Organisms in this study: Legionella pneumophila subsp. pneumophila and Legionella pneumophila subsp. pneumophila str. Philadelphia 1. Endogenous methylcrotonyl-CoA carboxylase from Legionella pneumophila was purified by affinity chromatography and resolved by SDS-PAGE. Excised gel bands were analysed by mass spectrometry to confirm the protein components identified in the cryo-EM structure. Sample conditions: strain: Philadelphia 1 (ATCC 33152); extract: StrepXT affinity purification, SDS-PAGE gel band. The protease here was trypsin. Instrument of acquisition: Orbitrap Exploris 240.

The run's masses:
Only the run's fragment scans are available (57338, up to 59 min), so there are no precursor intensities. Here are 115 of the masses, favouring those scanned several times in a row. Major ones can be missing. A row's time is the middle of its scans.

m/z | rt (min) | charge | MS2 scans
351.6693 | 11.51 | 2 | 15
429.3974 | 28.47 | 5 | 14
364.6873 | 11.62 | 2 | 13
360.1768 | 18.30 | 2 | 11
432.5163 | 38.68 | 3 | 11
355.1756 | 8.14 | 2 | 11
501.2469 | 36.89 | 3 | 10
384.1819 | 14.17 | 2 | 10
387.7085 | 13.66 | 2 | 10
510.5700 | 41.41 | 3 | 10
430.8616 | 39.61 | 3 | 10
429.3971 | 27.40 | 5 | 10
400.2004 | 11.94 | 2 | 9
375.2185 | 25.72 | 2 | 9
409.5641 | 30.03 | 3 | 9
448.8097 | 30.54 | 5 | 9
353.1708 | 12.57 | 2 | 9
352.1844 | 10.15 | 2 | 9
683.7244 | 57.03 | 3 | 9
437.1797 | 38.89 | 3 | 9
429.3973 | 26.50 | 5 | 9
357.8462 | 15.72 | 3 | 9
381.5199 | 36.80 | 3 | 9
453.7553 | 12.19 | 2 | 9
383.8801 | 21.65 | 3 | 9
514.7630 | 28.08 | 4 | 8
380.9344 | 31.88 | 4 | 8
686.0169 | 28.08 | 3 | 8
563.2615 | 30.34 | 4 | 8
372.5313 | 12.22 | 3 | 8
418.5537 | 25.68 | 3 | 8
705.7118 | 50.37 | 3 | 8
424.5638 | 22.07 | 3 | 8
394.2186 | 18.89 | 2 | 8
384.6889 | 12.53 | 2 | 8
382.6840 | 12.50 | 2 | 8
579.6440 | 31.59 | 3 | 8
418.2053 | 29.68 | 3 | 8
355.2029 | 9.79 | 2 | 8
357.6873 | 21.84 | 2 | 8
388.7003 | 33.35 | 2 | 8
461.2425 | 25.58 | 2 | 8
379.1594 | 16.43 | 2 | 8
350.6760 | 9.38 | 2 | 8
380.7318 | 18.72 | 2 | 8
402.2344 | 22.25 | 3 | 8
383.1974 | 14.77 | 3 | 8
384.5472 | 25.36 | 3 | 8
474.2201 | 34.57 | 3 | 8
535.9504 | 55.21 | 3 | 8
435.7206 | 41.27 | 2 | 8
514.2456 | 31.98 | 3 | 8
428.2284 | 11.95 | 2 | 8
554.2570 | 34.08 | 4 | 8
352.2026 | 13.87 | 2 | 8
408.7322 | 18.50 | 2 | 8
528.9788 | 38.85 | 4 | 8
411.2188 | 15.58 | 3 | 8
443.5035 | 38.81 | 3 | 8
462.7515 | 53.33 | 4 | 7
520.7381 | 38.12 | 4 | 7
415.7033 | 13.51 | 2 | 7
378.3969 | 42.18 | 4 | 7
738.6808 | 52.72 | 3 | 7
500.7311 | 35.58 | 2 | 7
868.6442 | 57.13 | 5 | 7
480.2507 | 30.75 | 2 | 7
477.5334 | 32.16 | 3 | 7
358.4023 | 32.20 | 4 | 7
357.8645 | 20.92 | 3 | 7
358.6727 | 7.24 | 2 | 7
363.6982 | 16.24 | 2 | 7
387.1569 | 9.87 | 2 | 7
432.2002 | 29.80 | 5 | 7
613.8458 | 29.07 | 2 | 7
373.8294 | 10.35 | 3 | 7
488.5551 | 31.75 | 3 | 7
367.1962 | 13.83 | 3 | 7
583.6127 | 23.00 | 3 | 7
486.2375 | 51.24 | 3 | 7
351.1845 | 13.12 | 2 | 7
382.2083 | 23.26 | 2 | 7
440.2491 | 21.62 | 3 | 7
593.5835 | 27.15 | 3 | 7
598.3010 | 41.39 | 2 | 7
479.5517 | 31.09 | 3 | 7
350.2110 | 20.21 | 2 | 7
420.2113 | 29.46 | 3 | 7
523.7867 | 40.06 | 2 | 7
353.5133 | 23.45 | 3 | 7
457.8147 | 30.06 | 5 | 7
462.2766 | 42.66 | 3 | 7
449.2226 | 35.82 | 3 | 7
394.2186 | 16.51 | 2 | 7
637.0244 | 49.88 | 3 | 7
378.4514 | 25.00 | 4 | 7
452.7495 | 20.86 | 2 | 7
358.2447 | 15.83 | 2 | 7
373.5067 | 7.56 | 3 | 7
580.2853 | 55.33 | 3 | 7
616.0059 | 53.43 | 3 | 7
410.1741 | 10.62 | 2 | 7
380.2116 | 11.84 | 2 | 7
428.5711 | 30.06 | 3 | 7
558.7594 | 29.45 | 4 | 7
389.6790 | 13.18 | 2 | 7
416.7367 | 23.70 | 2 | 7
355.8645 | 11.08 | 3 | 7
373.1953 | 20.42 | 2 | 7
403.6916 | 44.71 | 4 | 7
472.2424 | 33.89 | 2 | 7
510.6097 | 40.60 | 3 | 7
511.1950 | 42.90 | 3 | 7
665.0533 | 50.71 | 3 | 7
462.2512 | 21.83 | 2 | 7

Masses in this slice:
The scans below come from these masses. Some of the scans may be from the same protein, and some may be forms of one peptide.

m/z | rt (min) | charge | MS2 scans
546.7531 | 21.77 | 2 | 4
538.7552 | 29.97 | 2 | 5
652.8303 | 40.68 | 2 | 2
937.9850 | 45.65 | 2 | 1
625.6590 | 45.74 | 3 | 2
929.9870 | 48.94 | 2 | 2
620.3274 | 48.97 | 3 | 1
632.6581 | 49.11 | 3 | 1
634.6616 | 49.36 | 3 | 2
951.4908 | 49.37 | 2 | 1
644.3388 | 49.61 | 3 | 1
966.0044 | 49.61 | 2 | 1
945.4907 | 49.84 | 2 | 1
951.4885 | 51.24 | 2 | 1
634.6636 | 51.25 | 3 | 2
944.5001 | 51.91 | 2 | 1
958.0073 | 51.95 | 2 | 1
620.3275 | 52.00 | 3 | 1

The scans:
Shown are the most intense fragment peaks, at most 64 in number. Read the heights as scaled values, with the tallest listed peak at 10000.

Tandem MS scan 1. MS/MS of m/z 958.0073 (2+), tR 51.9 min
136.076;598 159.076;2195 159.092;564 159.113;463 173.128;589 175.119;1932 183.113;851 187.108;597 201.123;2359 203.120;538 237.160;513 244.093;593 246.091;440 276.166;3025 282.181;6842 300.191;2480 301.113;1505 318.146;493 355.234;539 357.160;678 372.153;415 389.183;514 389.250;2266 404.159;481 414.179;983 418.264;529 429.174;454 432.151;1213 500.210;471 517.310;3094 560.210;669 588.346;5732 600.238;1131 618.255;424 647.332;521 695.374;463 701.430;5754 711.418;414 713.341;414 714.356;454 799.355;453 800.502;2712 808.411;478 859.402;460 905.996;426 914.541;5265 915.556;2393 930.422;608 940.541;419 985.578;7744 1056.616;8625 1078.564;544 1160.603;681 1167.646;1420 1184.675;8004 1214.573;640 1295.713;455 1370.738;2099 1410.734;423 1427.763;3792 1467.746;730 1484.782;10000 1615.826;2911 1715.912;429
Suggested sequence: ISVMGGE(+57.02)QAANVLAQITR [0.90]
Peak labels:
| m/z | ion |
|---|---|
| 175.119 | y(1) |
| 276.166 | y(2) |
| 389.250 | y(3) |
| 517.310 | y(4) |
| 588.346 | y(5) |
| 701.430 | y(6) |
| 800.502 | y(7) |
| 914.541 | y(8) |
| 985.578 | y(9) |
| 1056.616 | y(10) |
| 1184.675 | y(11) |
| 1370.738 | y(12) |
| 1427.763 | y(13) |
| 1484.782 | y(14) |
| 1615.826 | y(15) |
| 808.411 | y(15)^2 |
| 201.123 | b(2) |
| 300.191 | b(3) |
| 859.402 | b(8) |
| 1214.573 | b(12) |
| 1167.646 | y(11)-NH3 |
| 1410.734 | y(13)-NH3 |
| 1467.746 | y(14)-NH3 |
| 183.113 | b(2)-H2O |
| 282.181 | b(3)-H2O |
| 173.128 | a(2) |
| 159.113 | internal-SV-CO |
| 187.108 | internal-SV |
| 244.093 | internal-GE(+57.02) |
| 246.091 | internal-MGG |
| 301.113 | internal-GGE(+57.02) |
| 318.146 | internal-SVM |
| 372.153 | internal-GE(+57.02)Q |
| 429.174 | internal-GGE(+57.02)Q |
| 432.151 | internal-MGGE(+57.02) |

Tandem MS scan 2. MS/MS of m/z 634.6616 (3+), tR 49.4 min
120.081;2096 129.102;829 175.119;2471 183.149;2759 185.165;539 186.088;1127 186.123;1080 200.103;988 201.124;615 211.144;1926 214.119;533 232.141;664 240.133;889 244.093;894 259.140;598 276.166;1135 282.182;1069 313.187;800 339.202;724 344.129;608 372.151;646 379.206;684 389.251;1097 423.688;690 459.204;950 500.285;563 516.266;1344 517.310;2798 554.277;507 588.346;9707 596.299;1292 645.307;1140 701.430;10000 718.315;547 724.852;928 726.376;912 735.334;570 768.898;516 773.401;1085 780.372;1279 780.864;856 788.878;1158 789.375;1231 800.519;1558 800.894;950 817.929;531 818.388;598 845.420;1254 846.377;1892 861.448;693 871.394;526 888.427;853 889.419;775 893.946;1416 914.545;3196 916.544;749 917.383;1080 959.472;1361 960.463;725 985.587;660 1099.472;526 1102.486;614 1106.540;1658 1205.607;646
Suggested sequence: unknown

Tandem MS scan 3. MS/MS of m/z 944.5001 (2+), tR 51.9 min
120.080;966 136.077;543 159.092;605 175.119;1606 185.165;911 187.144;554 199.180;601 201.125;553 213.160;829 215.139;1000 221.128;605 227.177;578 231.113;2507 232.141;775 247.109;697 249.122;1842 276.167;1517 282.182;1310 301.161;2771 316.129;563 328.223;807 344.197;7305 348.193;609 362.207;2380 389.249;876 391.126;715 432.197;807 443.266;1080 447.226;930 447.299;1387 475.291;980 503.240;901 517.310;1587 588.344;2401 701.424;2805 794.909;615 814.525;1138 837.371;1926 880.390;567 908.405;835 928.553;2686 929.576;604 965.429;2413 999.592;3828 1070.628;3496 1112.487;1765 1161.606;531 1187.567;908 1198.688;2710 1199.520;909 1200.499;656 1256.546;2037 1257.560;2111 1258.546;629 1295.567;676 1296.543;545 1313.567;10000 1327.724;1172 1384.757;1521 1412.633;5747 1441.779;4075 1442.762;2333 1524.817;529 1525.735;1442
Suggested sequence: unidentified

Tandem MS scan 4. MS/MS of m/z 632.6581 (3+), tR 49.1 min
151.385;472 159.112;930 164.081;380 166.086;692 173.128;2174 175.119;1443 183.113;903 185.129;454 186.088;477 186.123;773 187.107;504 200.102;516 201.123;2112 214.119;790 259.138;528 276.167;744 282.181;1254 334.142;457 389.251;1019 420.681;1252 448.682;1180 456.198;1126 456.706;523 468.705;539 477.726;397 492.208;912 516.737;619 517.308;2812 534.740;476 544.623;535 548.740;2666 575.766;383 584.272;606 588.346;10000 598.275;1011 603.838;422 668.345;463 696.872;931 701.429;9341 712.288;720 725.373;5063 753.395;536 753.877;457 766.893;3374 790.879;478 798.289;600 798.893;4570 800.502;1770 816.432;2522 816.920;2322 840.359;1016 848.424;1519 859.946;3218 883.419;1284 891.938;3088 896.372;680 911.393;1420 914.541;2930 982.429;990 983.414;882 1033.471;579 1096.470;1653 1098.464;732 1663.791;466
Against scan 1, this peptide measures about 19.05 Da lighter. Shared peaks include scan 1's y(1), y(2), y(3), y(4), y(5), y(6), y(7) and y(8). Shifted by that mass, divided by the ion's charge: scan 1's b(8) to 840.359, y(15)^2 to 798.893.
Suggested sequence: ISVM(+15.99)GGEQAANVLAQITR plus a sodium ion in place of a proton (+21.982 Da), site not determined [0.90]
Peak labels:
| m/z | ion |
|---|---|
| 175.119 | y(1) |
| 276.167 | y(2) |
| 389.251 | y(3) |
| 517.308 | y(4) |
| 588.346 | y(5) |
| 701.429 | y(6) |
| 800.502 | y(7) |
| 914.541 | y(8) |
| 668.345 | y(12)^2 |
| 696.872 | y(13)^2 |
| 725.373 | y(14)^2 |
| 798.893 | y(15)^2 |
| 848.424 | y(16)^2 |
| 891.938 | y(17)^2 |
| 201.123 | b(2) |
| 712.288 | b(7) |
| 840.359 | b(8) |
| 911.393 | b(9) |
| 982.429 | b(10) |
| 1096.470 | b(11) |
| 259.138 | y(2)-NH3 |
| 186.123 | y(3)-H2O^2 |
| 766.893 | y(15)-CH4SO^2 |
| 816.432 | y(16)-CH4SO^2 |
| 859.946 | y(17)-CH4SO^2 |
| 883.419 | y(17)-NH3^2 |
| 183.113 | b(2)-H2O |
| 282.181 | b(3)-H2O |
| 173.128 | a(2) |
| 159.112 | internal-SV-CO |
| 185.129 | internal-LA |
| 186.088 | internal-AN |
| 187.107 | internal-SV |
| 200.102 | internal-QA |
| 214.119 | internal-NV |
| 334.142 | internal-SVM(+15.99) |

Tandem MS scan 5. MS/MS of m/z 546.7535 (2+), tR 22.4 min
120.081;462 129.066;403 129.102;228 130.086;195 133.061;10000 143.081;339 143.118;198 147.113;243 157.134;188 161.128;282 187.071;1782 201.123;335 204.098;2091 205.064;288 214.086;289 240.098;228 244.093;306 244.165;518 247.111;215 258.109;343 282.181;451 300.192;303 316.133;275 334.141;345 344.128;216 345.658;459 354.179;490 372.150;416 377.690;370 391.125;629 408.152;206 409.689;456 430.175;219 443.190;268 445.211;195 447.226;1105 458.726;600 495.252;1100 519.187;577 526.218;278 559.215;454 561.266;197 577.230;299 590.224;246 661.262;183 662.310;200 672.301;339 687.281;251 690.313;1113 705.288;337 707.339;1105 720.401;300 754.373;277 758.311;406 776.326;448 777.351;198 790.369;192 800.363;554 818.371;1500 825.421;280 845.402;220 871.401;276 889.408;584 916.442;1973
Suggested sequence: ISVM(+15.99)GGEQAAN [0.99]
Peak labels:
| m/z | ion |
|---|---|
| 133.061 | y(1) |
| 204.098 | y(2) |
| 201.123 | b(2) |
| 300.192 | b(3) |
| 447.226 | b(4) |
| 561.266 | b(6) |
| 690.313 | b(7) |
| 818.371 | b(8) |
| 889.408 | b(9) |
| 187.071 | y(2)-NH3 |
| 258.109 | y(3)-NH3 |
| 282.181 | b(3)-H2O |
| 672.301 | b(7)-H2O |
| 754.373 | b(8)-CH4SO |
| 800.363 | b(8)-H2O |
| 871.401 | b(9)-H2O |
| 143.081 | internal-AA |
| 205.064 | internal-M(+15.99)G |
| 244.093 | internal-GGE |
| 247.111 | internal-VM(+15.99) |
| 316.133 | internal-SVM(+15.99)-H2O |
| 334.141 | internal-SVM(+15.99) |
| 372.150 | internal-GGEQ |
| 391.125 | internal-M(+15.99)GGE |

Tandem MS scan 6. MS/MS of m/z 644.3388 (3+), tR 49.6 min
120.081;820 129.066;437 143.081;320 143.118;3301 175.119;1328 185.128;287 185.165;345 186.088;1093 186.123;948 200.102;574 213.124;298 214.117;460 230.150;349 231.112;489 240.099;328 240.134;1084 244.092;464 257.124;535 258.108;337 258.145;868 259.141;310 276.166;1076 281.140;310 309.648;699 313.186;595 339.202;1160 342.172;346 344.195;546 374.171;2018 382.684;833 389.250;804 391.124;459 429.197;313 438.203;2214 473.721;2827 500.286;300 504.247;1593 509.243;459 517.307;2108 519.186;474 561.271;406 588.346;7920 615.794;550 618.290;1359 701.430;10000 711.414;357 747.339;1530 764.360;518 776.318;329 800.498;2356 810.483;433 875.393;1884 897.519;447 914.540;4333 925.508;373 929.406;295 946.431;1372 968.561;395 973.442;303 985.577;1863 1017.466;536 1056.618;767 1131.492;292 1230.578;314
Compared with scan 1, the neutral mass is about 15.99 Da heavier. Recurring here: scan 1's y(3), y(4), y(5), y(6), y(7), y(8), y(9) and y(10). Shifted by that mass: that scan's b(8) to 875.393, b(12) to 1230.578.
Suggested sequence: (+57.02)-ISVM(+15.99)GGEQAANVLAQITR [0.65] / something unlisted [0.35]
Peak labels:
| m/z | ion |
|---|---|
| 175.119 | y(1) |
| 276.166 | y(2) |
| 389.250 | y(3) |
| 517.307 | y(4) |
| 588.346 | y(5) |
| 701.430 | y(6) |
| 800.498 | y(7) |
| 914.540 | y(8) |
| 985.577 | y(9) |
| 1056.618 | y(10) |
| 258.145 | b(2) |
| 504.247 | b(4) |
| 561.271 | b(5) |
| 618.290 | b(6) |
| 747.339 | b(7) |
| 875.393 | b(8) |
| 946.431 | b(9) |
| 1017.466 | b(10) |
| 1230.578 | b(12) |
| 259.141 | y(2)-NH3 |
| 186.123 | y(3)-H2O^2 |
| 500.286 | y(4)-NH3 |
| 897.519 | y(8)-NH3 |
| 240.134 | b(2)-H2O |
| 339.202 | b(3)-H2O |
| 929.406 | b(9)-NH3 |
| 143.118 | a(1) |
| 230.150 | a(2) |
| 143.081 | internal-AA |
| 185.128 | internal-LA |
| 186.088 | internal-AN |
| 200.102 | internal-QA |
| 214.117 | internal-NV |
| 240.099 | internal-EQ-H2O |
| 244.092 | internal-GGE |
| 257.124 | internal-AAN |
| 258.108 | internal-EQ |
| 313.186 | internal-LAQ |

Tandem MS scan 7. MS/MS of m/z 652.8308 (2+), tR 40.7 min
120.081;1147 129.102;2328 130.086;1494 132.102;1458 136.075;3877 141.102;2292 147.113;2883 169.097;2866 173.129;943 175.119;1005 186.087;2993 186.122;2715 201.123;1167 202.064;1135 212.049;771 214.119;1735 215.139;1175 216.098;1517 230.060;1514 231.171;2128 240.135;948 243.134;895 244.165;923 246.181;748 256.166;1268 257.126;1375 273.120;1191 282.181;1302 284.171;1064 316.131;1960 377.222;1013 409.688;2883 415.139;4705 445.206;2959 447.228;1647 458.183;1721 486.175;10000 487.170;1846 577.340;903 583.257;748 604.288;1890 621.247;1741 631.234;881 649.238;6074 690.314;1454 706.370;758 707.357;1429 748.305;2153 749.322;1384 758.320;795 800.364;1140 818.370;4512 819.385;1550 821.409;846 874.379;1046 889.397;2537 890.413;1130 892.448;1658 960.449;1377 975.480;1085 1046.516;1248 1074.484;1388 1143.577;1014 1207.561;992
Against scan 5, the neutral mass is about 212.15 Da heavier. Shared peaks include scan 5's b(2), b(4), b(7), b(8) and b(9).
Suggested sequence: ISVM(+15.99)GGEQAANVL [0.99]
Peak labels:
| m/z | ion |
|---|---|
| 132.102 | y(1) |
| 231.171 | y(2) |
| 201.123 | b(2) |
| 447.228 | b(4) |
| 690.314 | b(7) |
| 818.370 | b(8) |
| 889.397 | b(9) |
| 960.449 | b(10) |
| 1074.484 | b(11) |
| 282.181 | b(3)-H2O |
| 800.364 | b(8)-H2O |
| 173.129 | a(2) |

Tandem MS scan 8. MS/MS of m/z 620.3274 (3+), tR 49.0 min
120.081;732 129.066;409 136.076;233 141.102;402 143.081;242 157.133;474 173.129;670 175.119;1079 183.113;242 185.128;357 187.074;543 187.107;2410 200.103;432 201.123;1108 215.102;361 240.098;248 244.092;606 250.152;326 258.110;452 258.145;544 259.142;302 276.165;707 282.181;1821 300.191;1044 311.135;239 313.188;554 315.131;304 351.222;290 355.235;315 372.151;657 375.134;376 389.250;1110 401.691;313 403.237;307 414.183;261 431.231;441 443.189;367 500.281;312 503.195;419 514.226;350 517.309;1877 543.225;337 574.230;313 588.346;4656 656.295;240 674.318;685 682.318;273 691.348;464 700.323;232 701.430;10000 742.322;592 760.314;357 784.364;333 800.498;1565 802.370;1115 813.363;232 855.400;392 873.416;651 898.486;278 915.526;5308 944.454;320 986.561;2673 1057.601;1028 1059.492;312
Compared with scan 1, the neutral mass is about 56.04 Da lighter. The peaks in common include scan 1's b(3), y(1), y(2), y(3), y(4), y(5), y(6) and y(7).
Suggested sequence: ISVMGGEQAAN(+0.98)VLAQITR [0.99]
Peak labels:
| m/z | ion |
|---|---|
| 175.119 | y(1) |
| 276.165 | y(2) |
| 389.250 | y(3) |
| 517.309 | y(4) |
| 588.346 | y(5) |
| 701.430 | y(6) |
| 351.222 | y(6)^2 |
| 800.498 | y(7) |
| 915.526 | y(8) |
| 986.561 | y(9) |
| 1057.601 | y(10) |
| 201.123 | b(2) |
| 300.191 | b(3) |
| 431.231 | b(4) |
| 674.318 | b(7) |
| 802.370 | b(8) |
| 873.416 | b(9) |
| 944.454 | b(10) |
| 259.142 | y(2)-NH3 |
| 500.281 | y(4)-NH3 |
| 250.152 | y(4)-H2O^2 |
| 183.113 | b(2)-H2O |
| 282.181 | b(3)-H2O |
| 784.364 | b(8)-H2O |
| 855.400 | b(9)-H2O |
| 173.129 | a(2) |
| 403.237 | a(4) |
| 143.081 | internal-AA |
| 157.133 | internal-LA-CO |
| 185.128 | internal-LA |
| 187.107 | internal-SV |
| 200.103 | internal-QA |
| 215.102 | internal-N(+0.98)V |
| 240.098 | internal-EQ-H2O |
| 244.092 | internal-GGE |
| 258.110 | internal-EQ |
| 313.188 | internal-LAQ |
| 315.131 | internal-GEQ |
| 372.151 | internal-GGEQ |
| 375.134 | internal-MGGE |

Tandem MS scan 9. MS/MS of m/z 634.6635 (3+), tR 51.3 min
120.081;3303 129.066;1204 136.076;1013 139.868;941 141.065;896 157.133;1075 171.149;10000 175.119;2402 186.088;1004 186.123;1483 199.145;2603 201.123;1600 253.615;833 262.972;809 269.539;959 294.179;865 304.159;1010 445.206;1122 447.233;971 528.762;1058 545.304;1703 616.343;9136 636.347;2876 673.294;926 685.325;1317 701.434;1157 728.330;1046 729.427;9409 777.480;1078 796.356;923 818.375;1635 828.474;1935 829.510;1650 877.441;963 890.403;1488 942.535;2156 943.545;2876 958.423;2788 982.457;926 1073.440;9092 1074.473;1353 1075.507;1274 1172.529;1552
Compared with scan 7, the neutral mass is about 597.32 Da heavier. The peaks in common include scan 7's b(2), b(4), b(8) and b(11). Shifted by that mass: scan 7's y(1) to 729.427 (y(6) here).
Suggested sequence: ISVM(+15.99)GGEQAANVLAQIT(+27.99)R [0.90]
Peak labels:
| m/z | ion |
|---|---|
| 175.119 | y(1) |
| 304.159 | y(2) |
| 545.304 | y(4) |
| 616.343 | y(5) |
| 729.427 | y(6) |
| 942.535 | y(8) |
| 201.123 | b(2) |
| 447.233 | b(4) |
| 818.375 | b(8) |
| 1074.473 | b(11) |

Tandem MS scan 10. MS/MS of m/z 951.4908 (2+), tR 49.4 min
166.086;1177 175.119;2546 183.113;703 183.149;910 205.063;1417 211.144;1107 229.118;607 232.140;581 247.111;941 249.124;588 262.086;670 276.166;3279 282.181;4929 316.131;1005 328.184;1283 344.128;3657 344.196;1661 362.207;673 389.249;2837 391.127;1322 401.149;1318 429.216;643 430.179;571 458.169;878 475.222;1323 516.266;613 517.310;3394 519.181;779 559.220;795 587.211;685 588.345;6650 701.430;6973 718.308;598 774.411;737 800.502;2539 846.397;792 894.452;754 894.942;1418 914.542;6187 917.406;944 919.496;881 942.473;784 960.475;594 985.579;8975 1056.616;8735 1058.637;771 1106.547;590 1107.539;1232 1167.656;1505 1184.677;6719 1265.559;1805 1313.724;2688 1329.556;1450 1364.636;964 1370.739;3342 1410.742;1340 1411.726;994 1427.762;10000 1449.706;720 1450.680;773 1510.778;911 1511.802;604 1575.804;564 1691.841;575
Suggested sequence: (+27.99)-ISVM(+15.99)GGEQAANVLAQITR [0.50] / IS(+27.99)VM(+15.99)GGEQAANVLAQITR [0.40]
The fragments leave the site open.
Peak labels, taking the likeliest candidate:
| m/z | ion |
|---|---|
| 175.119 | y(1) |
| 276.166 | y(2) |
| 389.249 | y(3) |
| 517.310 | y(4) |
| 588.345 | y(5) |
| 701.430 | y(6) |
| 800.502 | y(7) |
| 914.542 | y(8) |
| 985.579 | y(9) |
| 1056.616 | y(10) |
| 1184.677 | y(11) |
| 1313.724 | y(12) |
| 1370.739 | y(13) |
| 1427.762 | y(14) |
| 229.118 | b(2) |
| 328.184 | b(3) |
| 475.222 | b(4) |
| 718.308 | b(7) |
| 917.406 | b(9) |
| 1167.656 | y(11)-NH3 |
| 1410.742 | y(14)-NH3 |
| 919.496 | precursor-CH4SO^2 |
| 205.063 | internal-M(+15.99)G |
| 247.111 | internal-VM(+15.99) |
| 262.086 | internal-M(+15.99)GG |
| 391.127 | internal-M(+15.99)GGE |

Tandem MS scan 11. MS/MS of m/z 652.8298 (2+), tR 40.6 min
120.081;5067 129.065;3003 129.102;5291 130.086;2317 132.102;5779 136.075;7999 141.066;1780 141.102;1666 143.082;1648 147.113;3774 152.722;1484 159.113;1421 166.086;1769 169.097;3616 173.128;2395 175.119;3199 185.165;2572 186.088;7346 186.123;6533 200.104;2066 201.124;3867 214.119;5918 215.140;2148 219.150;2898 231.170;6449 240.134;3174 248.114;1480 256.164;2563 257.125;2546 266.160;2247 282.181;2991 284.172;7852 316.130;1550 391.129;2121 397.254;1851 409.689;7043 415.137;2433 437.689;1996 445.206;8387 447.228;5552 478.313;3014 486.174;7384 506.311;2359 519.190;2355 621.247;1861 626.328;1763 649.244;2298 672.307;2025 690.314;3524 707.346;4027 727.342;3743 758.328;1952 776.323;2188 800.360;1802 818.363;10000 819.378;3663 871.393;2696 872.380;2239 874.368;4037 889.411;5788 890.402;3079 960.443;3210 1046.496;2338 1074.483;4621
The same precursor as scan 7 and at about the same time. Recurring here: that scan's b(4), b(7), b(8), b(9), b(10), b(11), y(1) and y(2).
Suggested sequence: ISVM(+15.99)GGEQAANVL [0.99]
Peak labels:
| m/z | ion |
|---|---|
| 132.102 | y(1) |
| 231.170 | y(2) |
| 201.124 | b(2) |
| 447.228 | b(4) |
| 690.314 | b(7) |
| 818.363 | b(8) |
| 889.411 | b(9) |
| 960.443 | b(10) |
| 1074.483 | b(11) |
| 282.181 | b(3)-H2O |
| 672.307 | b(7)-H2O |
| 800.360 | b(8)-H2O |
| 871.393 | b(9)-H2O |
| 872.380 | b(9)-NH3 |
| 173.128 | a(2) |
| 1046.496 | a(11) |
| 257.125 | internal-AAN |
| 391.129 | internal-M(+15.99)GGE |

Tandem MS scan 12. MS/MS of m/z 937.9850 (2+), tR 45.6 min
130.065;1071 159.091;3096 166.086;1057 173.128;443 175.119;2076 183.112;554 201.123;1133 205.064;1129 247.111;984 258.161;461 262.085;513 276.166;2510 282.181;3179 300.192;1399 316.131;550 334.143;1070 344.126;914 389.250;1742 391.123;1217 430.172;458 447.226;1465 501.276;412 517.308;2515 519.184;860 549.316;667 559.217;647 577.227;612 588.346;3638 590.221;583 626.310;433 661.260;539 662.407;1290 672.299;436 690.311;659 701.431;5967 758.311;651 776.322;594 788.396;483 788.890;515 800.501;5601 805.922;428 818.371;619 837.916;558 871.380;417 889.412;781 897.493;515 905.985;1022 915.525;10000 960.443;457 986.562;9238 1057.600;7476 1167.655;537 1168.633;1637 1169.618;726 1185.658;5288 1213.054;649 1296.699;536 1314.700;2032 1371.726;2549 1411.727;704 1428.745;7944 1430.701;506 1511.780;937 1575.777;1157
Relative to scan 8, the neutral mass is about 16.00 Da heavier. Shared peaks include that scan's y(3), y(4), y(5), y(6), y(7), y(8), y(9) and y(10). Moved by the same mass: scan 8's b(4) to 447.226, b(7) to 690.311, b(8) to 818.371, b(9) to 889.412, b(10) to 960.443.
Suggested sequence: ISVM(+15.99)GGEQAAN(+0.98)VLAQITR [0.99]
Peak labels:
| m/z | ion |
|---|---|
| 175.119 | y(1) |
| 276.166 | y(2) |
| 389.250 | y(3) |
| 517.308 | y(4) |
| 588.346 | y(5) |
| 701.431 | y(6) |
| 800.501 | y(7) |
| 915.525 | y(8) |
| 986.562 | y(9) |
| 1057.600 | y(10) |
| 1185.658 | y(11) |
| 1314.700 | y(12) |
| 1371.726 | y(13) |
| 1428.745 | y(14) |
| 1575.777 | y(15) |
| 788.396 | y(15)^2 |
| 201.123 | b(2) |
| 300.192 | b(3) |
| 447.226 | b(4) |
| 690.311 | b(7) |
| 818.371 | b(8) |
| 889.412 | b(9) |
| 960.443 | b(10) |
| 1167.655 | y(11)-H2O |
| 1168.633 | y(11)-NH3 |
| 1296.699 | y(12)-H2O |
| 1411.727 | y(14)-NH3 |
| 1511.780 | y(15)-CH4SO |
| 183.112 | b(2)-H2O |
| 282.181 | b(3)-H2O |
| 626.310 | b(7)-CH4SO |
| 672.299 | b(7)-H2O |
| 173.128 | a(2) |
| 905.985 | precursor-CH4SO^2 |
| 205.064 | internal-M(+15.99)G |
| 247.111 | internal-VM(+15.99) |
| 262.085 | internal-M(+15.99)GG |
| 316.131 | internal-SVM(+15.99)-H2O |
| 334.143 | internal-SVM(+15.99) |
| 788.890 | y(15)^2 13C |

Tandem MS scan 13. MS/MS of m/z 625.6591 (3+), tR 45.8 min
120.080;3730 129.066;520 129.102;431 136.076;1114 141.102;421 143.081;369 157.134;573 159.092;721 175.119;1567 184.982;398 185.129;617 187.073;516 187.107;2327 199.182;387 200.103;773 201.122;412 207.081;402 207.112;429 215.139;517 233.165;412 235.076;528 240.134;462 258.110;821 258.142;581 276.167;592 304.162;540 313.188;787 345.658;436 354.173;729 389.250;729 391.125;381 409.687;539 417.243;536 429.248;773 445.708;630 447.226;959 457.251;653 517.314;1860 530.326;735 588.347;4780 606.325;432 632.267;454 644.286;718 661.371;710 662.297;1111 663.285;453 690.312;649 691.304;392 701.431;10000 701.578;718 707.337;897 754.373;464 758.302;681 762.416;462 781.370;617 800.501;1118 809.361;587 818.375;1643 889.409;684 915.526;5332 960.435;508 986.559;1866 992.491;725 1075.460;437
The same neutral mass as scan 12, in a different charge state and at about the same time. The peaks in common include that scan's y(2), y(3), y(4), y(5), y(6), y(7), y(8) and y(9).
Suggested sequence: ISVM(+15.99)GGEQAAN(+0.98)VLAQITR [0.99]
Peak labels:
| m/z | ion |
|---|---|
| 175.119 | y(1) |
| 276.167 | y(2) |
| 389.250 | y(3) |
| 517.314 | y(4) |
| 588.347 | y(5) |
| 701.431 | y(6) |
| 800.501 | y(7) |
| 915.526 | y(8) |
| 986.559 | y(9) |
| 201.122 | b(2) |
| 447.226 | b(4) |
| 690.312 | b(7) |
| 818.375 | b(8) |
| 889.409 | b(9) |
| 960.435 | b(10) |
| 1075.460 | b(11) |
| 754.373 | b(8)-CH4SO |
| 143.081 | internal-AA |
| 157.134 | internal-LA-CO |
| 185.129 | internal-LA |
| 187.073 | internal-GE |
| 187.107 | internal-SV |
| 200.103 | internal-QA |
| 215.139 | internal-IT |
| 258.110 | internal-EQ |
| 313.188 | internal-LAQ |

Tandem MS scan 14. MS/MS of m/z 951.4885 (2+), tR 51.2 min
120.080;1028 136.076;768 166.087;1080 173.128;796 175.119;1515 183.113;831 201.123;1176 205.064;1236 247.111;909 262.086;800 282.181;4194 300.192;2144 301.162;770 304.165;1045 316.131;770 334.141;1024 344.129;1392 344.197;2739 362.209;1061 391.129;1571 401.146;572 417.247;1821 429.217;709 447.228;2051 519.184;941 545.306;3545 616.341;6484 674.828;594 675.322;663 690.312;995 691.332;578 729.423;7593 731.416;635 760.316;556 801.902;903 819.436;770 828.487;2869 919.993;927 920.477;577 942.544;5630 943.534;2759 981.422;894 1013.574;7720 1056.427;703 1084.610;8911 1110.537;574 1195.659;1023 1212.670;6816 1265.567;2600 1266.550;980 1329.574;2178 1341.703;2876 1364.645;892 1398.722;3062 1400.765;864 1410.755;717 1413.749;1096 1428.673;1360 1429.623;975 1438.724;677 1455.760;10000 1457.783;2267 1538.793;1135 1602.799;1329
Same neutral mass as scan 9, at another charge and at about the same time. Recurring here: that scan's b(2), b(4), y(1), y(2), y(4), y(5), y(6) and y(8).
Suggested sequence: ISVM(+15.99)GGEQAANVLAQIT(+27.99)R [0.90]
Peak labels:
| m/z | ion |
|---|---|
| 175.119 | y(1) |
| 304.165 | y(2) |
| 417.247 | y(3) |
| 545.306 | y(4) |
| 616.341 | y(5) |
| 729.423 | y(6) |
| 828.487 | y(7) |
| 942.544 | y(8) |
| 1013.574 | y(9) |
| 1084.610 | y(10) |
| 1212.670 | y(11) |
| 1341.703 | y(12) |
| 1398.722 | y(13) |
| 1455.760 | y(14) |
| 1602.799 | y(15) |
| 801.902 | y(15)^2 |
| 201.123 | b(2) |
| 300.192 | b(3) |
| 447.228 | b(4) |
| 690.312 | b(7) |
| 1195.659 | y(11)-NH3 |
| 1438.724 | y(14)-NH3 |
| 1538.793 | y(15)-CH4SO |
| 183.113 | b(2)-H2O |
| 282.181 | b(3)-H2O |
| 429.217 | b(4)-H2O |
| 173.128 | a(2) |
| 205.064 | internal-M(+15.99)G |
| 247.111 | internal-VM(+15.99) |
| 262.086 | internal-M(+15.99)GG |
| 316.131 | internal-SVM(+15.99)-H2O |
| 334.141 | internal-SVM(+15.99) |
| 391.129 | internal-M(+15.99)GGE |

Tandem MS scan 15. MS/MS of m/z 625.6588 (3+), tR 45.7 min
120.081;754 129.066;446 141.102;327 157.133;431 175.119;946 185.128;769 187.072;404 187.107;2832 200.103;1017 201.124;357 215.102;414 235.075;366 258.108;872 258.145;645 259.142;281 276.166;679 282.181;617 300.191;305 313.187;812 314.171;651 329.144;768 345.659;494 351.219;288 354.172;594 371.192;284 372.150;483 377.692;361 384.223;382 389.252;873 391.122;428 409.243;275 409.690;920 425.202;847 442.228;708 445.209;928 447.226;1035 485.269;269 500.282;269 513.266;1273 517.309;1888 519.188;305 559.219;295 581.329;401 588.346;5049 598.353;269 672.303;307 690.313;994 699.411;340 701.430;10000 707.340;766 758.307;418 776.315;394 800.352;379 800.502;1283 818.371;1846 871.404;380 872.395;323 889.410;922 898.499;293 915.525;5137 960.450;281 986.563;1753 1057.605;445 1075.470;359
Same neutral mass as scan 12, in a different charge state and at about the same time. Shared peaks include scan 12's y(3), y(4), y(5), y(6), y(7), y(8), y(9) and y(10).
Suggested sequence: ISVM(+15.99)GGEQAAN(+0.98)VLAQITR [0.99]
Peak labels:
| m/z | ion |
|---|---|
| 175.119 | y(1) |
| 276.166 | y(2) |
| 389.252 | y(3) |
| 517.309 | y(4) |
| 588.346 | y(5) |
| 701.430 | y(6) |
| 351.219 | y(6)^2 |
| 800.502 | y(7) |
| 915.525 | y(8) |
| 986.563 | y(9) |
| 1057.605 | y(10) |
| 201.124 | b(2) |
| 300.191 | b(3) |
| 447.226 | b(4) |
| 690.313 | b(7) |
| 818.371 | b(8) |
| 889.410 | b(9) |
| 960.450 | b(10) |
| 1075.470 | b(11) |
| 259.142 | y(2)-NH3 |
| 500.282 | y(4)-NH3 |
| 898.499 | y(8)-NH3 |
| 485.269 | y(9)-NH3^2 |
| 282.181 | b(3)-H2O |
| 672.303 | b(7)-H2O |
| 871.404 | b(9)-H2O |
| 157.133 | internal-LA-CO |
| 185.128 | internal-LA |
| 187.072 | internal-GE |
| 187.107 | internal-SV |
| 200.103 | internal-QA |
| 215.102 | internal-N(+0.98)V |
| 258.108 | internal-EQ |
| 313.187 | internal-LAQ |
| 329.144 | internal-EQA |
| 372.150 | internal-GGEQ |

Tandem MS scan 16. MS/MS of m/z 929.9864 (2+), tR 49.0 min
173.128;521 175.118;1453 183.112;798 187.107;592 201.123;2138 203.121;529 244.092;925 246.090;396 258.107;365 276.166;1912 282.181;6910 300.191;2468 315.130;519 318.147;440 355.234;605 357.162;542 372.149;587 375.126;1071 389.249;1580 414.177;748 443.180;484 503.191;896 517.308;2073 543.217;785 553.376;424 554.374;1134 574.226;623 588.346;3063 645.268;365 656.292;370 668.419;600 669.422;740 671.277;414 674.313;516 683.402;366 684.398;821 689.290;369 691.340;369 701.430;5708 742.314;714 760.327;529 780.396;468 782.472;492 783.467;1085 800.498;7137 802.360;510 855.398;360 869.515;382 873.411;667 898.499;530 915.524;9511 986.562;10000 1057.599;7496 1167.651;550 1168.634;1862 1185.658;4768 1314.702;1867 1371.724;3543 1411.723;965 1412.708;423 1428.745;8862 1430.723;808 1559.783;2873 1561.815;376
The same neutral mass as scan 8, at another charge and at about the same time. Recurring here: scan 8's y(3), y(4), y(5), y(6), y(7), y(8), y(9) and y(10).
Suggested sequence: ISVMGGEQAAN(+0.98)VLAQITR [0.99]
Peak labels:
| m/z | ion |
|---|---|
| 175.118 | y(1) |
| 276.166 | y(2) |
| 389.249 | y(3) |
| 517.308 | y(4) |
| 588.346 | y(5) |
| 701.430 | y(6) |
| 800.498 | y(7) |
| 915.524 | y(8) |
| 986.562 | y(9) |
| 1057.599 | y(10) |
| 1185.658 | y(11) |
| 1314.702 | y(12) |
| 1371.724 | y(13) |
| 1428.745 | y(14) |
| 1559.783 | y(15) |
| 780.396 | y(15)^2 |
| 201.123 | b(2) |
| 300.191 | b(3) |
| 674.313 | b(7) |
| 873.411 | b(9) |
| 684.398 | y(6)-NH3 |
| 783.467 | y(7)-NH3 |
| 898.499 | y(8)-NH3 |
| 1167.651 | y(11)-H2O |
| 1168.634 | y(11)-NH3 |
| 1411.723 | y(14)-NH3 |
| 183.112 | b(2)-H2O |
| 282.181 | b(3)-H2O |
| 855.398 | b(9)-H2O |
| 173.128 | a(2) |
| 187.107 | internal-SV |
| 244.092 | internal-GGE |
| 246.090 | internal-MGG |
| 258.107 | internal-EQ |
| 315.130 | internal-GEQ |
| 318.147 | internal-SVM |
| 372.149 | internal-GGEQ |

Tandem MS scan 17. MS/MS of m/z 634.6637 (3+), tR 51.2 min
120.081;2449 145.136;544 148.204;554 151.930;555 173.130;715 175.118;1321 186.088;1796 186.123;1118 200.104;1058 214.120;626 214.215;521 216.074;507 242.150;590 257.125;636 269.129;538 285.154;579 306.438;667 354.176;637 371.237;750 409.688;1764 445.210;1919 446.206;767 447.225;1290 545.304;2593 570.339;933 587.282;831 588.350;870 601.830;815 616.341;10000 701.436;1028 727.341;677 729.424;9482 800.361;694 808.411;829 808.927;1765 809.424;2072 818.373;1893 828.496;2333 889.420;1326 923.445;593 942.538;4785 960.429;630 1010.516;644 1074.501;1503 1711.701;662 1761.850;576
Same precursor as scan 9 and at about the same time. Recurring here: scan 9's b(4), b(8), y(1), y(4), y(5), y(6) and y(8).
Suggested sequence: ISVM(+15.99)GGEQAANVLAQIT(+27.99)R [0.85] / something unlisted [0.15]
Peak labels:
| m/z | ion |
|---|---|
| 175.118 | y(1) |
| 545.304 | y(4) |
| 616.341 | y(5) |
| 729.424 | y(6) |
| 828.496 | y(7) |
| 942.538 | y(8) |
| 447.225 | b(4) |
| 818.373 | b(8) |
| 889.420 | b(9) |
| 960.429 | b(10) |
| 1074.501 | b(11) |
| 800.361 | b(8)-H2O |
| 173.130 | a(2) |
| 186.088 | internal-AN |
| 186.123 | internal-NV-CO |
| 200.104 | internal-QA |
| 214.120 | internal-NV |
| 242.150 | internal-QI |
| 257.125 | internal-AAN |
| 285.154 | internal-ANV |

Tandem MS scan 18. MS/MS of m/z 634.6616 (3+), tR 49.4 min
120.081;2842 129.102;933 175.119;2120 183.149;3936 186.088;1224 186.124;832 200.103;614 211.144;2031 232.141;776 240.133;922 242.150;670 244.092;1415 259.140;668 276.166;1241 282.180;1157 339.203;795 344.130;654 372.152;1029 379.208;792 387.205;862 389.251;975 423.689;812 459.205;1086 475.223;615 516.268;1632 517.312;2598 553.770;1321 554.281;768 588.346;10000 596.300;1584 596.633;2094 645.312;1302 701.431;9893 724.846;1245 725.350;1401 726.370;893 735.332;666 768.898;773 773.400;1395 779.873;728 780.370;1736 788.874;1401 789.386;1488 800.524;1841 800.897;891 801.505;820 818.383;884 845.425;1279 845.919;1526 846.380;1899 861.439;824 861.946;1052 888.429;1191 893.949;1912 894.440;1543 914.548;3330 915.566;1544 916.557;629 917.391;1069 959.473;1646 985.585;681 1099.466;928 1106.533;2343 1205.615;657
Suggested sequence: IS(+27.99)VM(+15.99)GGEQAANVLAQITR [0.45] / (+27.99)-ISVM(+15.99)GGEQAANVLAQITR [0.40] / something unlisted [0.15]
The fragments leave the site open.
Peak labels, taking the likeliest candidate:
| m/z | ion |
|---|---|
| 175.119 | y(1) |
| 276.166 | y(2) |
| 389.251 | y(3) |
| 517.312 | y(4) |
| 588.346 | y(5) |
| 701.431 | y(6) |
| 914.548 | y(8) |
| 985.585 | y(9) |
| 475.223 | b(4) |
| 846.380 | b(8) |
| 917.391 | b(9) |
| 259.140 | y(2)-NH3 |
| 186.124 | y(3)-H2O^2 |
| 244.092 | internal-GGE |
| 372.152 | internal-GGEQ |

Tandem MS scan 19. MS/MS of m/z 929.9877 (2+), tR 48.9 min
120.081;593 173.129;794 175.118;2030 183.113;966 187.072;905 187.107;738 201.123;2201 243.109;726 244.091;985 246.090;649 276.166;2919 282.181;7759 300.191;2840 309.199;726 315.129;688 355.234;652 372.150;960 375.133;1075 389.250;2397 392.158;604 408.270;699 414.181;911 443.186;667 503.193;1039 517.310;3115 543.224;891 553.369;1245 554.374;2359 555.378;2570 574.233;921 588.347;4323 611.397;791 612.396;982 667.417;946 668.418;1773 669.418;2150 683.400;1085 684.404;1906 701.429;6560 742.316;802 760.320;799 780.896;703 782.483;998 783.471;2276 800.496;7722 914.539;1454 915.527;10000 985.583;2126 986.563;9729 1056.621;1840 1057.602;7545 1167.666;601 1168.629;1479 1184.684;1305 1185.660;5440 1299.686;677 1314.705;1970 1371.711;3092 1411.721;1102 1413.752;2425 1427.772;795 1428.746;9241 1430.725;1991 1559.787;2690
The same neutral mass as scan 8, at another charge and at about the same time. Shared peaks include scan 8's y(3), y(4), y(5), y(6), y(7), y(8), y(9) and y(10).
Suggested sequence: ISVMGGEQAAN(+0.98)VLAQITR [0.98]
Peak labels:
| m/z | ion |
|---|---|
| 175.118 | y(1) |
| 276.166 | y(2) |
| 389.250 | y(3) |
| 517.310 | y(4) |
| 588.347 | y(5) |
| 701.429 | y(6) |
| 800.496 | y(7) |
| 915.527 | y(8) |
| 986.563 | y(9) |
| 1057.602 | y(10) |
| 1185.660 | y(11) |
| 1314.705 | y(12) |
| 1371.711 | y(13) |
| 1428.746 | y(14) |
| 1559.787 | y(15) |
| 201.123 | b(2) |
| 300.191 | b(3) |
| 684.404 | y(6)-NH3 |
| 782.483 | y(7)-H2O |
| 783.471 | y(7)-NH3 |
| 1168.629 | y(11)-NH3 |
| 1411.721 | y(14)-NH3 |
| 183.113 | b(2)-H2O |
| 282.181 | b(3)-H2O |
| 173.129 | a(2) |
| 187.072 | internal-GE |
| 187.107 | internal-SV |
| 244.091 | internal-GGE |
| 246.090 | internal-MGG |
| 315.129 | internal-GEQ |
| 372.150 | internal-GGEQ |
| 375.133 | internal-MGGE |

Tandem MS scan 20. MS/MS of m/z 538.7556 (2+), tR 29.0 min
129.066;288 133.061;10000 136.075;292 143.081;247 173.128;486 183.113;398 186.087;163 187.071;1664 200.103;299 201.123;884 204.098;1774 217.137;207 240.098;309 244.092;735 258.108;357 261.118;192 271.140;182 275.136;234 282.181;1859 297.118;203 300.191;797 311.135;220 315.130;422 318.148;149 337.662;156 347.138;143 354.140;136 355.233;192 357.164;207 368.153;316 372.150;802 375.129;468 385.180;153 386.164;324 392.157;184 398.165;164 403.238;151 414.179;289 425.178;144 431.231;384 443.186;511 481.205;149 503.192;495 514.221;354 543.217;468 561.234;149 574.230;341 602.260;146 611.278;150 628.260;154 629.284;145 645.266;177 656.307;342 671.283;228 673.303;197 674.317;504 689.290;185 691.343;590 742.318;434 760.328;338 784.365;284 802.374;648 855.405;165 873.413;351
Compared with scan 5, this peptide measures about 16.00 Da lighter. Recurring here: that scan's b(2), b(3), y(1) and y(2). Shifted by that mass: that scan's b(4) to 431.231, b(7) to 674.317, b(8) to 802.374, b(9) to 873.413.
Suggested sequence: ISVMGGEQAAN [0.99]
Peak labels:
| m/z | ion |
|---|---|
| 133.061 | y(1) |
| 204.098 | y(2) |
| 275.136 | y(3) |
| 201.123 | b(2) |
| 300.191 | b(3) |
| 431.231 | b(4) |
| 674.317 | b(7) |
| 802.374 | b(8) |
| 873.413 | b(9) |
| 186.087 | y(2)-H2O |
| 187.071 | y(2)-NH3 |
| 258.108 | y(3)-NH3 |
| 385.180 | y(4)-H2O |
| 386.164 | y(4)-NH3 |
| 514.221 | y(5)-H2O |
| 183.113 | b(2)-H2O |
| 282.181 | b(3)-H2O |
| 656.307 | b(7)-H2O |
| 784.365 | b(8)-H2O |
| 855.405 | b(9)-H2O |
| 173.128 | a(2) |
| 403.238 | a(4) |
| 143.081 | internal-AA |
| 200.103 | internal-QA |
| 244.092 | internal-GGE |
| 271.140 | internal-QAA |
| 297.118 | internal-GEQ-H2O |
| 315.130 | internal-GEQ |
| 318.148 | internal-SVM |
| 372.150 | internal-GGEQ |

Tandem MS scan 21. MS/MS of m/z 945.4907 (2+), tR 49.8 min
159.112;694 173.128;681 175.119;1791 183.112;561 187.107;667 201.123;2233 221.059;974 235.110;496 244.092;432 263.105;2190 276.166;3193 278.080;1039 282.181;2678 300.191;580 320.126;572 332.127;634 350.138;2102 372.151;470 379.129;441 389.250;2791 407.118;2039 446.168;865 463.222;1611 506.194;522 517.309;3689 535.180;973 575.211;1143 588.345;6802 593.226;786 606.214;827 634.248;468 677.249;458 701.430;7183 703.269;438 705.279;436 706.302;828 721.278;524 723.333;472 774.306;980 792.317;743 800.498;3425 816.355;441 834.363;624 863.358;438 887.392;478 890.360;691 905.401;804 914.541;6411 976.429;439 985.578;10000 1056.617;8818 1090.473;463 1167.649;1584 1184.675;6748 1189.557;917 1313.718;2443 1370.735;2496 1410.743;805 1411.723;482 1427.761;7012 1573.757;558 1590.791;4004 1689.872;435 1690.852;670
Relative to scan 1, this peptide measures about 25.03 Da lighter. The peaks in common include scan 1's y(4), y(5), y(6), y(7), y(8), y(9), y(10) and y(11). Moved by the same mass: that scan's b(8) to 834.363, b(12) to 1189.557, y(15) to 1590.791.
Suggested sequence: ISVM(+31.99)GGEQAANVLAQITR [0.90]
Peak labels:
| m/z | ion |
|---|---|
| 175.119 | y(1) |
| 276.166 | y(2) |
| 389.250 | y(3) |
| 517.309 | y(4) |
| 588.345 | y(5) |
| 701.430 | y(6) |
| 800.498 | y(7) |
| 914.541 | y(8) |
| 985.578 | y(9) |
| 1056.617 | y(10) |
| 1184.675 | y(11) |
| 1313.718 | y(12) |
| 1370.735 | y(13) |
| 1427.761 | y(14) |
| 1590.791 | y(15) |
| 1689.872 | y(16) |
| 201.123 | b(2) |
| 300.191 | b(3) |
| 463.222 | b(4) |
| 706.302 | b(7) |
| 834.363 | b(8) |
| 905.401 | b(9) |
| 1090.473 | b(11) |
| 1189.557 | b(12) |
| 1167.649 | y(11)-NH3 |
| 1410.743 | y(14)-NH3 |
| 1573.757 | y(15)-NH3 |
| 183.112 | b(2)-H2O |
| 282.181 | b(3)-H2O |
| 816.355 | b(8)-H2O |
| 887.392 | b(9)-H2O |
| 173.128 | a(2) |
| 159.112 | internal-SV-CO |
| 187.107 | internal-SV |
| 221.059 | internal-M(+31.99)G |
| 235.110 | internal-VM(+31.99)-CO |
| 244.092 | internal-GGE |
| 263.105 | internal-VM(+31.99) |
| 278.080 | internal-M(+31.99)GG |
| 320.126 | internal-VM(+31.99)G |
| 332.127 | internal-SVM(+31.99)-H2O |
| 350.138 | internal-SVM(+31.99) |
| 372.151 | internal-GGEQ |

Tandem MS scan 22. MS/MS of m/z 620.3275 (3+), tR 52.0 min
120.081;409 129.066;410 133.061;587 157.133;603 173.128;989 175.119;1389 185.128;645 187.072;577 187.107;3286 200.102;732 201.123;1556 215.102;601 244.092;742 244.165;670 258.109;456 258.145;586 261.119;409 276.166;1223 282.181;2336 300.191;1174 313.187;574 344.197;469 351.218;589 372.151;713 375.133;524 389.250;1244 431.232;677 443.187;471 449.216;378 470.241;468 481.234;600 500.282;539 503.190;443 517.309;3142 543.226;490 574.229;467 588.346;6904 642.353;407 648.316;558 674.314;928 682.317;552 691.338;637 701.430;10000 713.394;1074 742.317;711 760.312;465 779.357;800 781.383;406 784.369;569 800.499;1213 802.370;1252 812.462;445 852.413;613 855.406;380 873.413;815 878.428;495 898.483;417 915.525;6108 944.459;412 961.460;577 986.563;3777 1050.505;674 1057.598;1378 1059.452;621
Same neutral mass as scan 19, at another charge, but 3 min later. The peaks in common include scan 19's y(3), y(4), y(5), y(6), y(7), y(8), y(9) and y(10).
Suggested sequence: ISVMGGEQAAN(+0.98)VLAQITR [0.99]
Peak labels:
| m/z | ion |
|---|---|
| 175.119 | y(1) |
| 276.166 | y(2) |
| 389.250 | y(3) |
| 517.309 | y(4) |
| 588.346 | y(5) |
| 701.430 | y(6) |
| 351.218 | y(6)^2 |
| 800.499 | y(7) |
| 915.525 | y(8) |
| 986.563 | y(9) |
| 1057.598 | y(10) |
| 201.123 | b(2) |
| 300.191 | b(3) |
| 431.232 | b(4) |
| 674.314 | b(7) |
| 802.370 | b(8) |
| 873.413 | b(9) |
| 500.282 | y(4)-NH3 |
| 282.181 | b(3)-H2O |
| 470.241 | b(5)-H2O |
| 784.369 | b(8)-H2O |
| 855.406 | b(9)-H2O |
| 173.128 | a(2) |
| 157.133 | internal-LA-CO |
| 185.128 | internal-LA |
| 187.072 | internal-GE |
| 187.107 | internal-SV |
| 200.102 | internal-QA |
| 215.102 | internal-N(+0.98)V |
| 244.092 | internal-GGE |
| 258.109 | internal-EQ |
| 313.187 | internal-LAQ |
| 372.151 | internal-GGEQ |
| 375.133 | internal-MGGE |

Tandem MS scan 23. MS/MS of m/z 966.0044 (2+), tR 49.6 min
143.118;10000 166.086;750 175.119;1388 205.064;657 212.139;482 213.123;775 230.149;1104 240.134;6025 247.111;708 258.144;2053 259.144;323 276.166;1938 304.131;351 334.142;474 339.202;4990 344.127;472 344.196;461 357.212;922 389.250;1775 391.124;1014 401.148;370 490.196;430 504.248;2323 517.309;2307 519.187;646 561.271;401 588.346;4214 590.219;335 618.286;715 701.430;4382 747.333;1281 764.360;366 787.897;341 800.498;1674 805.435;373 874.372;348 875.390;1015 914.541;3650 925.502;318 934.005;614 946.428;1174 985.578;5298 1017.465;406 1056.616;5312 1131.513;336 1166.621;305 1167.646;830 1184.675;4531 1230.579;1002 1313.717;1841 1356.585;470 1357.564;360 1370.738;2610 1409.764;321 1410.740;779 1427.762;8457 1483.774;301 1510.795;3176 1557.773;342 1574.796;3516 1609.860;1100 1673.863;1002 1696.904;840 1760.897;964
Against scan 1, this peptide measures about 15.99 Da heavier. The peaks in common include that scan's y(4), y(5), y(6), y(7), y(8), y(9), y(10) and y(11). Shifted by that mass: that scan's b(8) to 875.390, b(12) to 1230.579.
Suggested sequence: (+57.02)-ISVM(+15.99)GGEQAANVLAQITR [0.85] / something unlisted [0.15]
Peak labels:
| m/z | ion |
|---|---|
| 175.119 | y(1) |
| 276.166 | y(2) |
| 389.250 | y(3) |
| 517.309 | y(4) |
| 588.346 | y(5) |
| 701.430 | y(6) |
| 800.498 | y(7) |
| 914.541 | y(8) |
| 985.578 | y(9) |
| 1056.616 | y(10) |
| 1184.675 | y(11) |
| 1313.717 | y(12) |
| 1370.738 | y(13) |
| 1427.762 | y(14) |
| 1574.796 | y(15) |
| 787.897 | y(15)^2 |
| 1673.863 | y(16) |
| 1760.897 | y(17) |
| 258.144 | b(2) |
| 357.212 | b(3) |
| 504.248 | b(4) |
| 561.271 | b(5) |
| 618.286 | b(6) |
| 747.333 | b(7) |
| 875.390 | b(8) |
| 946.428 | b(9) |
| 1017.465 | b(10) |
| 1131.513 | b(11) |
| 1230.579 | b(12) |
| 1167.646 | y(11)-NH3 |
| 1410.740 | y(14)-NH3 |
| 1510.795 | y(15)-CH4SO |
| 1557.773 | y(15)-NH3 |
| 1609.860 | y(16)-CH4SO |
| 1696.904 | y(17)-CH4SO |
| 240.134 | b(2)-H2O |
| 339.202 | b(3)-H2O |
| 143.118 | a(1) |
| 230.149 | a(2) |
| 934.005 | precursor-CH4SO^2 |
| 205.064 | internal-M(+15.99)G |
| 247.111 | internal-VM(+15.99) |
| 304.131 | internal-VM(+15.99)G |
| 334.142 | internal-SVM(+15.99) |

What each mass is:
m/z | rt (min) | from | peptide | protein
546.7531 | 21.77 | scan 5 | ISVM(+15.99)GGEQAAN | Propionyl CoA carboxylase beta subunit (Q5ZUH1)
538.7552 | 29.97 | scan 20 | ISVMGGEQAAN | Propionyl CoA carboxylase beta subunit (Q5ZUH1)
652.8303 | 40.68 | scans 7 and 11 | ISVM(+15.99)GGEQAANVL | Propionyl CoA carboxylase beta subunit (Q5ZUH1)
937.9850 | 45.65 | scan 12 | ISVM(+15.99)GGEQAAN(+0.98)VLAQITR | Propionyl CoA carboxylase beta subunit (Q5ZUH1)
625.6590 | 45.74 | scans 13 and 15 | ISVM(+15.99)GGEQAAN(+0.98)VLAQITR | Propionyl CoA carboxylase beta subunit (Q5ZUH1)
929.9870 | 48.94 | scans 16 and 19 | ISVMGGEQAAN(+0.98)VLAQITR | Propionyl CoA carboxylase beta subunit (Q5ZUH1)
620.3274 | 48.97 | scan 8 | ISVMGGEQAAN(+0.98)VLAQITR | Propionyl CoA carboxylase beta subunit (Q5ZUH1)
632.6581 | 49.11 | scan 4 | ISVM(+15.99)GGEQAANVLAQITR with a sodium ion in place of a proton (+21.982 Da); the site is not settled | Propionyl CoA carboxylase beta subunit (Q5ZUH1)
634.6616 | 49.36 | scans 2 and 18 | IS(+27.99)VM(+15.99)GGEQAANVLAQITR (only a guess) | Propionyl CoA carboxylase beta subunit (Q5ZUH1), if the peptide is right
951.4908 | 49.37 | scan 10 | (+27.99)-ISVM(+15.99)GGEQAANVLAQITR (site uncertain) | Propionyl CoA carboxylase beta subunit (Q5ZUH1)
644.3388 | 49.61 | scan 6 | (+57.02)-ISVM(+15.99)GGEQAANVLAQITR (uncertain) | Propionyl CoA carboxylase beta subunit (Q5ZUH1), if the peptide is right
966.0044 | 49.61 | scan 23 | (+57.02)-ISVM(+15.99)GGEQAANVLAQITR | Propionyl CoA carboxylase beta subunit (Q5ZUH1)
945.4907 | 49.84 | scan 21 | ISVM(+31.99)GGEQAANVLAQITR | Propionyl CoA carboxylase beta subunit (Q5ZUH1)
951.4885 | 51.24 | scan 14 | ISVM(+15.99)GGEQAANVLAQIT(+27.99)R | Propionyl CoA carboxylase beta subunit (Q5ZUH1)
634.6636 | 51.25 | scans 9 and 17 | ISVM(+15.99)GGEQAANVLAQIT(+27.99)R | Propionyl CoA carboxylase beta subunit (Q5ZUH1)
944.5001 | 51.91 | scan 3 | unlabelled | -
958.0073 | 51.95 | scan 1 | ISVMGGE(+57.02)QAANVLAQITR | Propionyl CoA carboxylase beta subunit (Q5ZUH1)
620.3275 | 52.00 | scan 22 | ISVMGGEQAAN(+0.98)VLAQITR | Propionyl CoA carboxylase beta subunit (Q5ZUH1)

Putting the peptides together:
- Scans 1, 4, 5, 7, 8, 9, 10, 11, 12, 13, 14, 15, 16, 17, 19, 20, 21, 22 and 23: 3 peptides of Propionyl CoA carboxylase beta subunit (lpg1827, Q5ZUH1). These scans cover residues 442-459 of its 535 residues. Scans 6 and 18 may belong here too.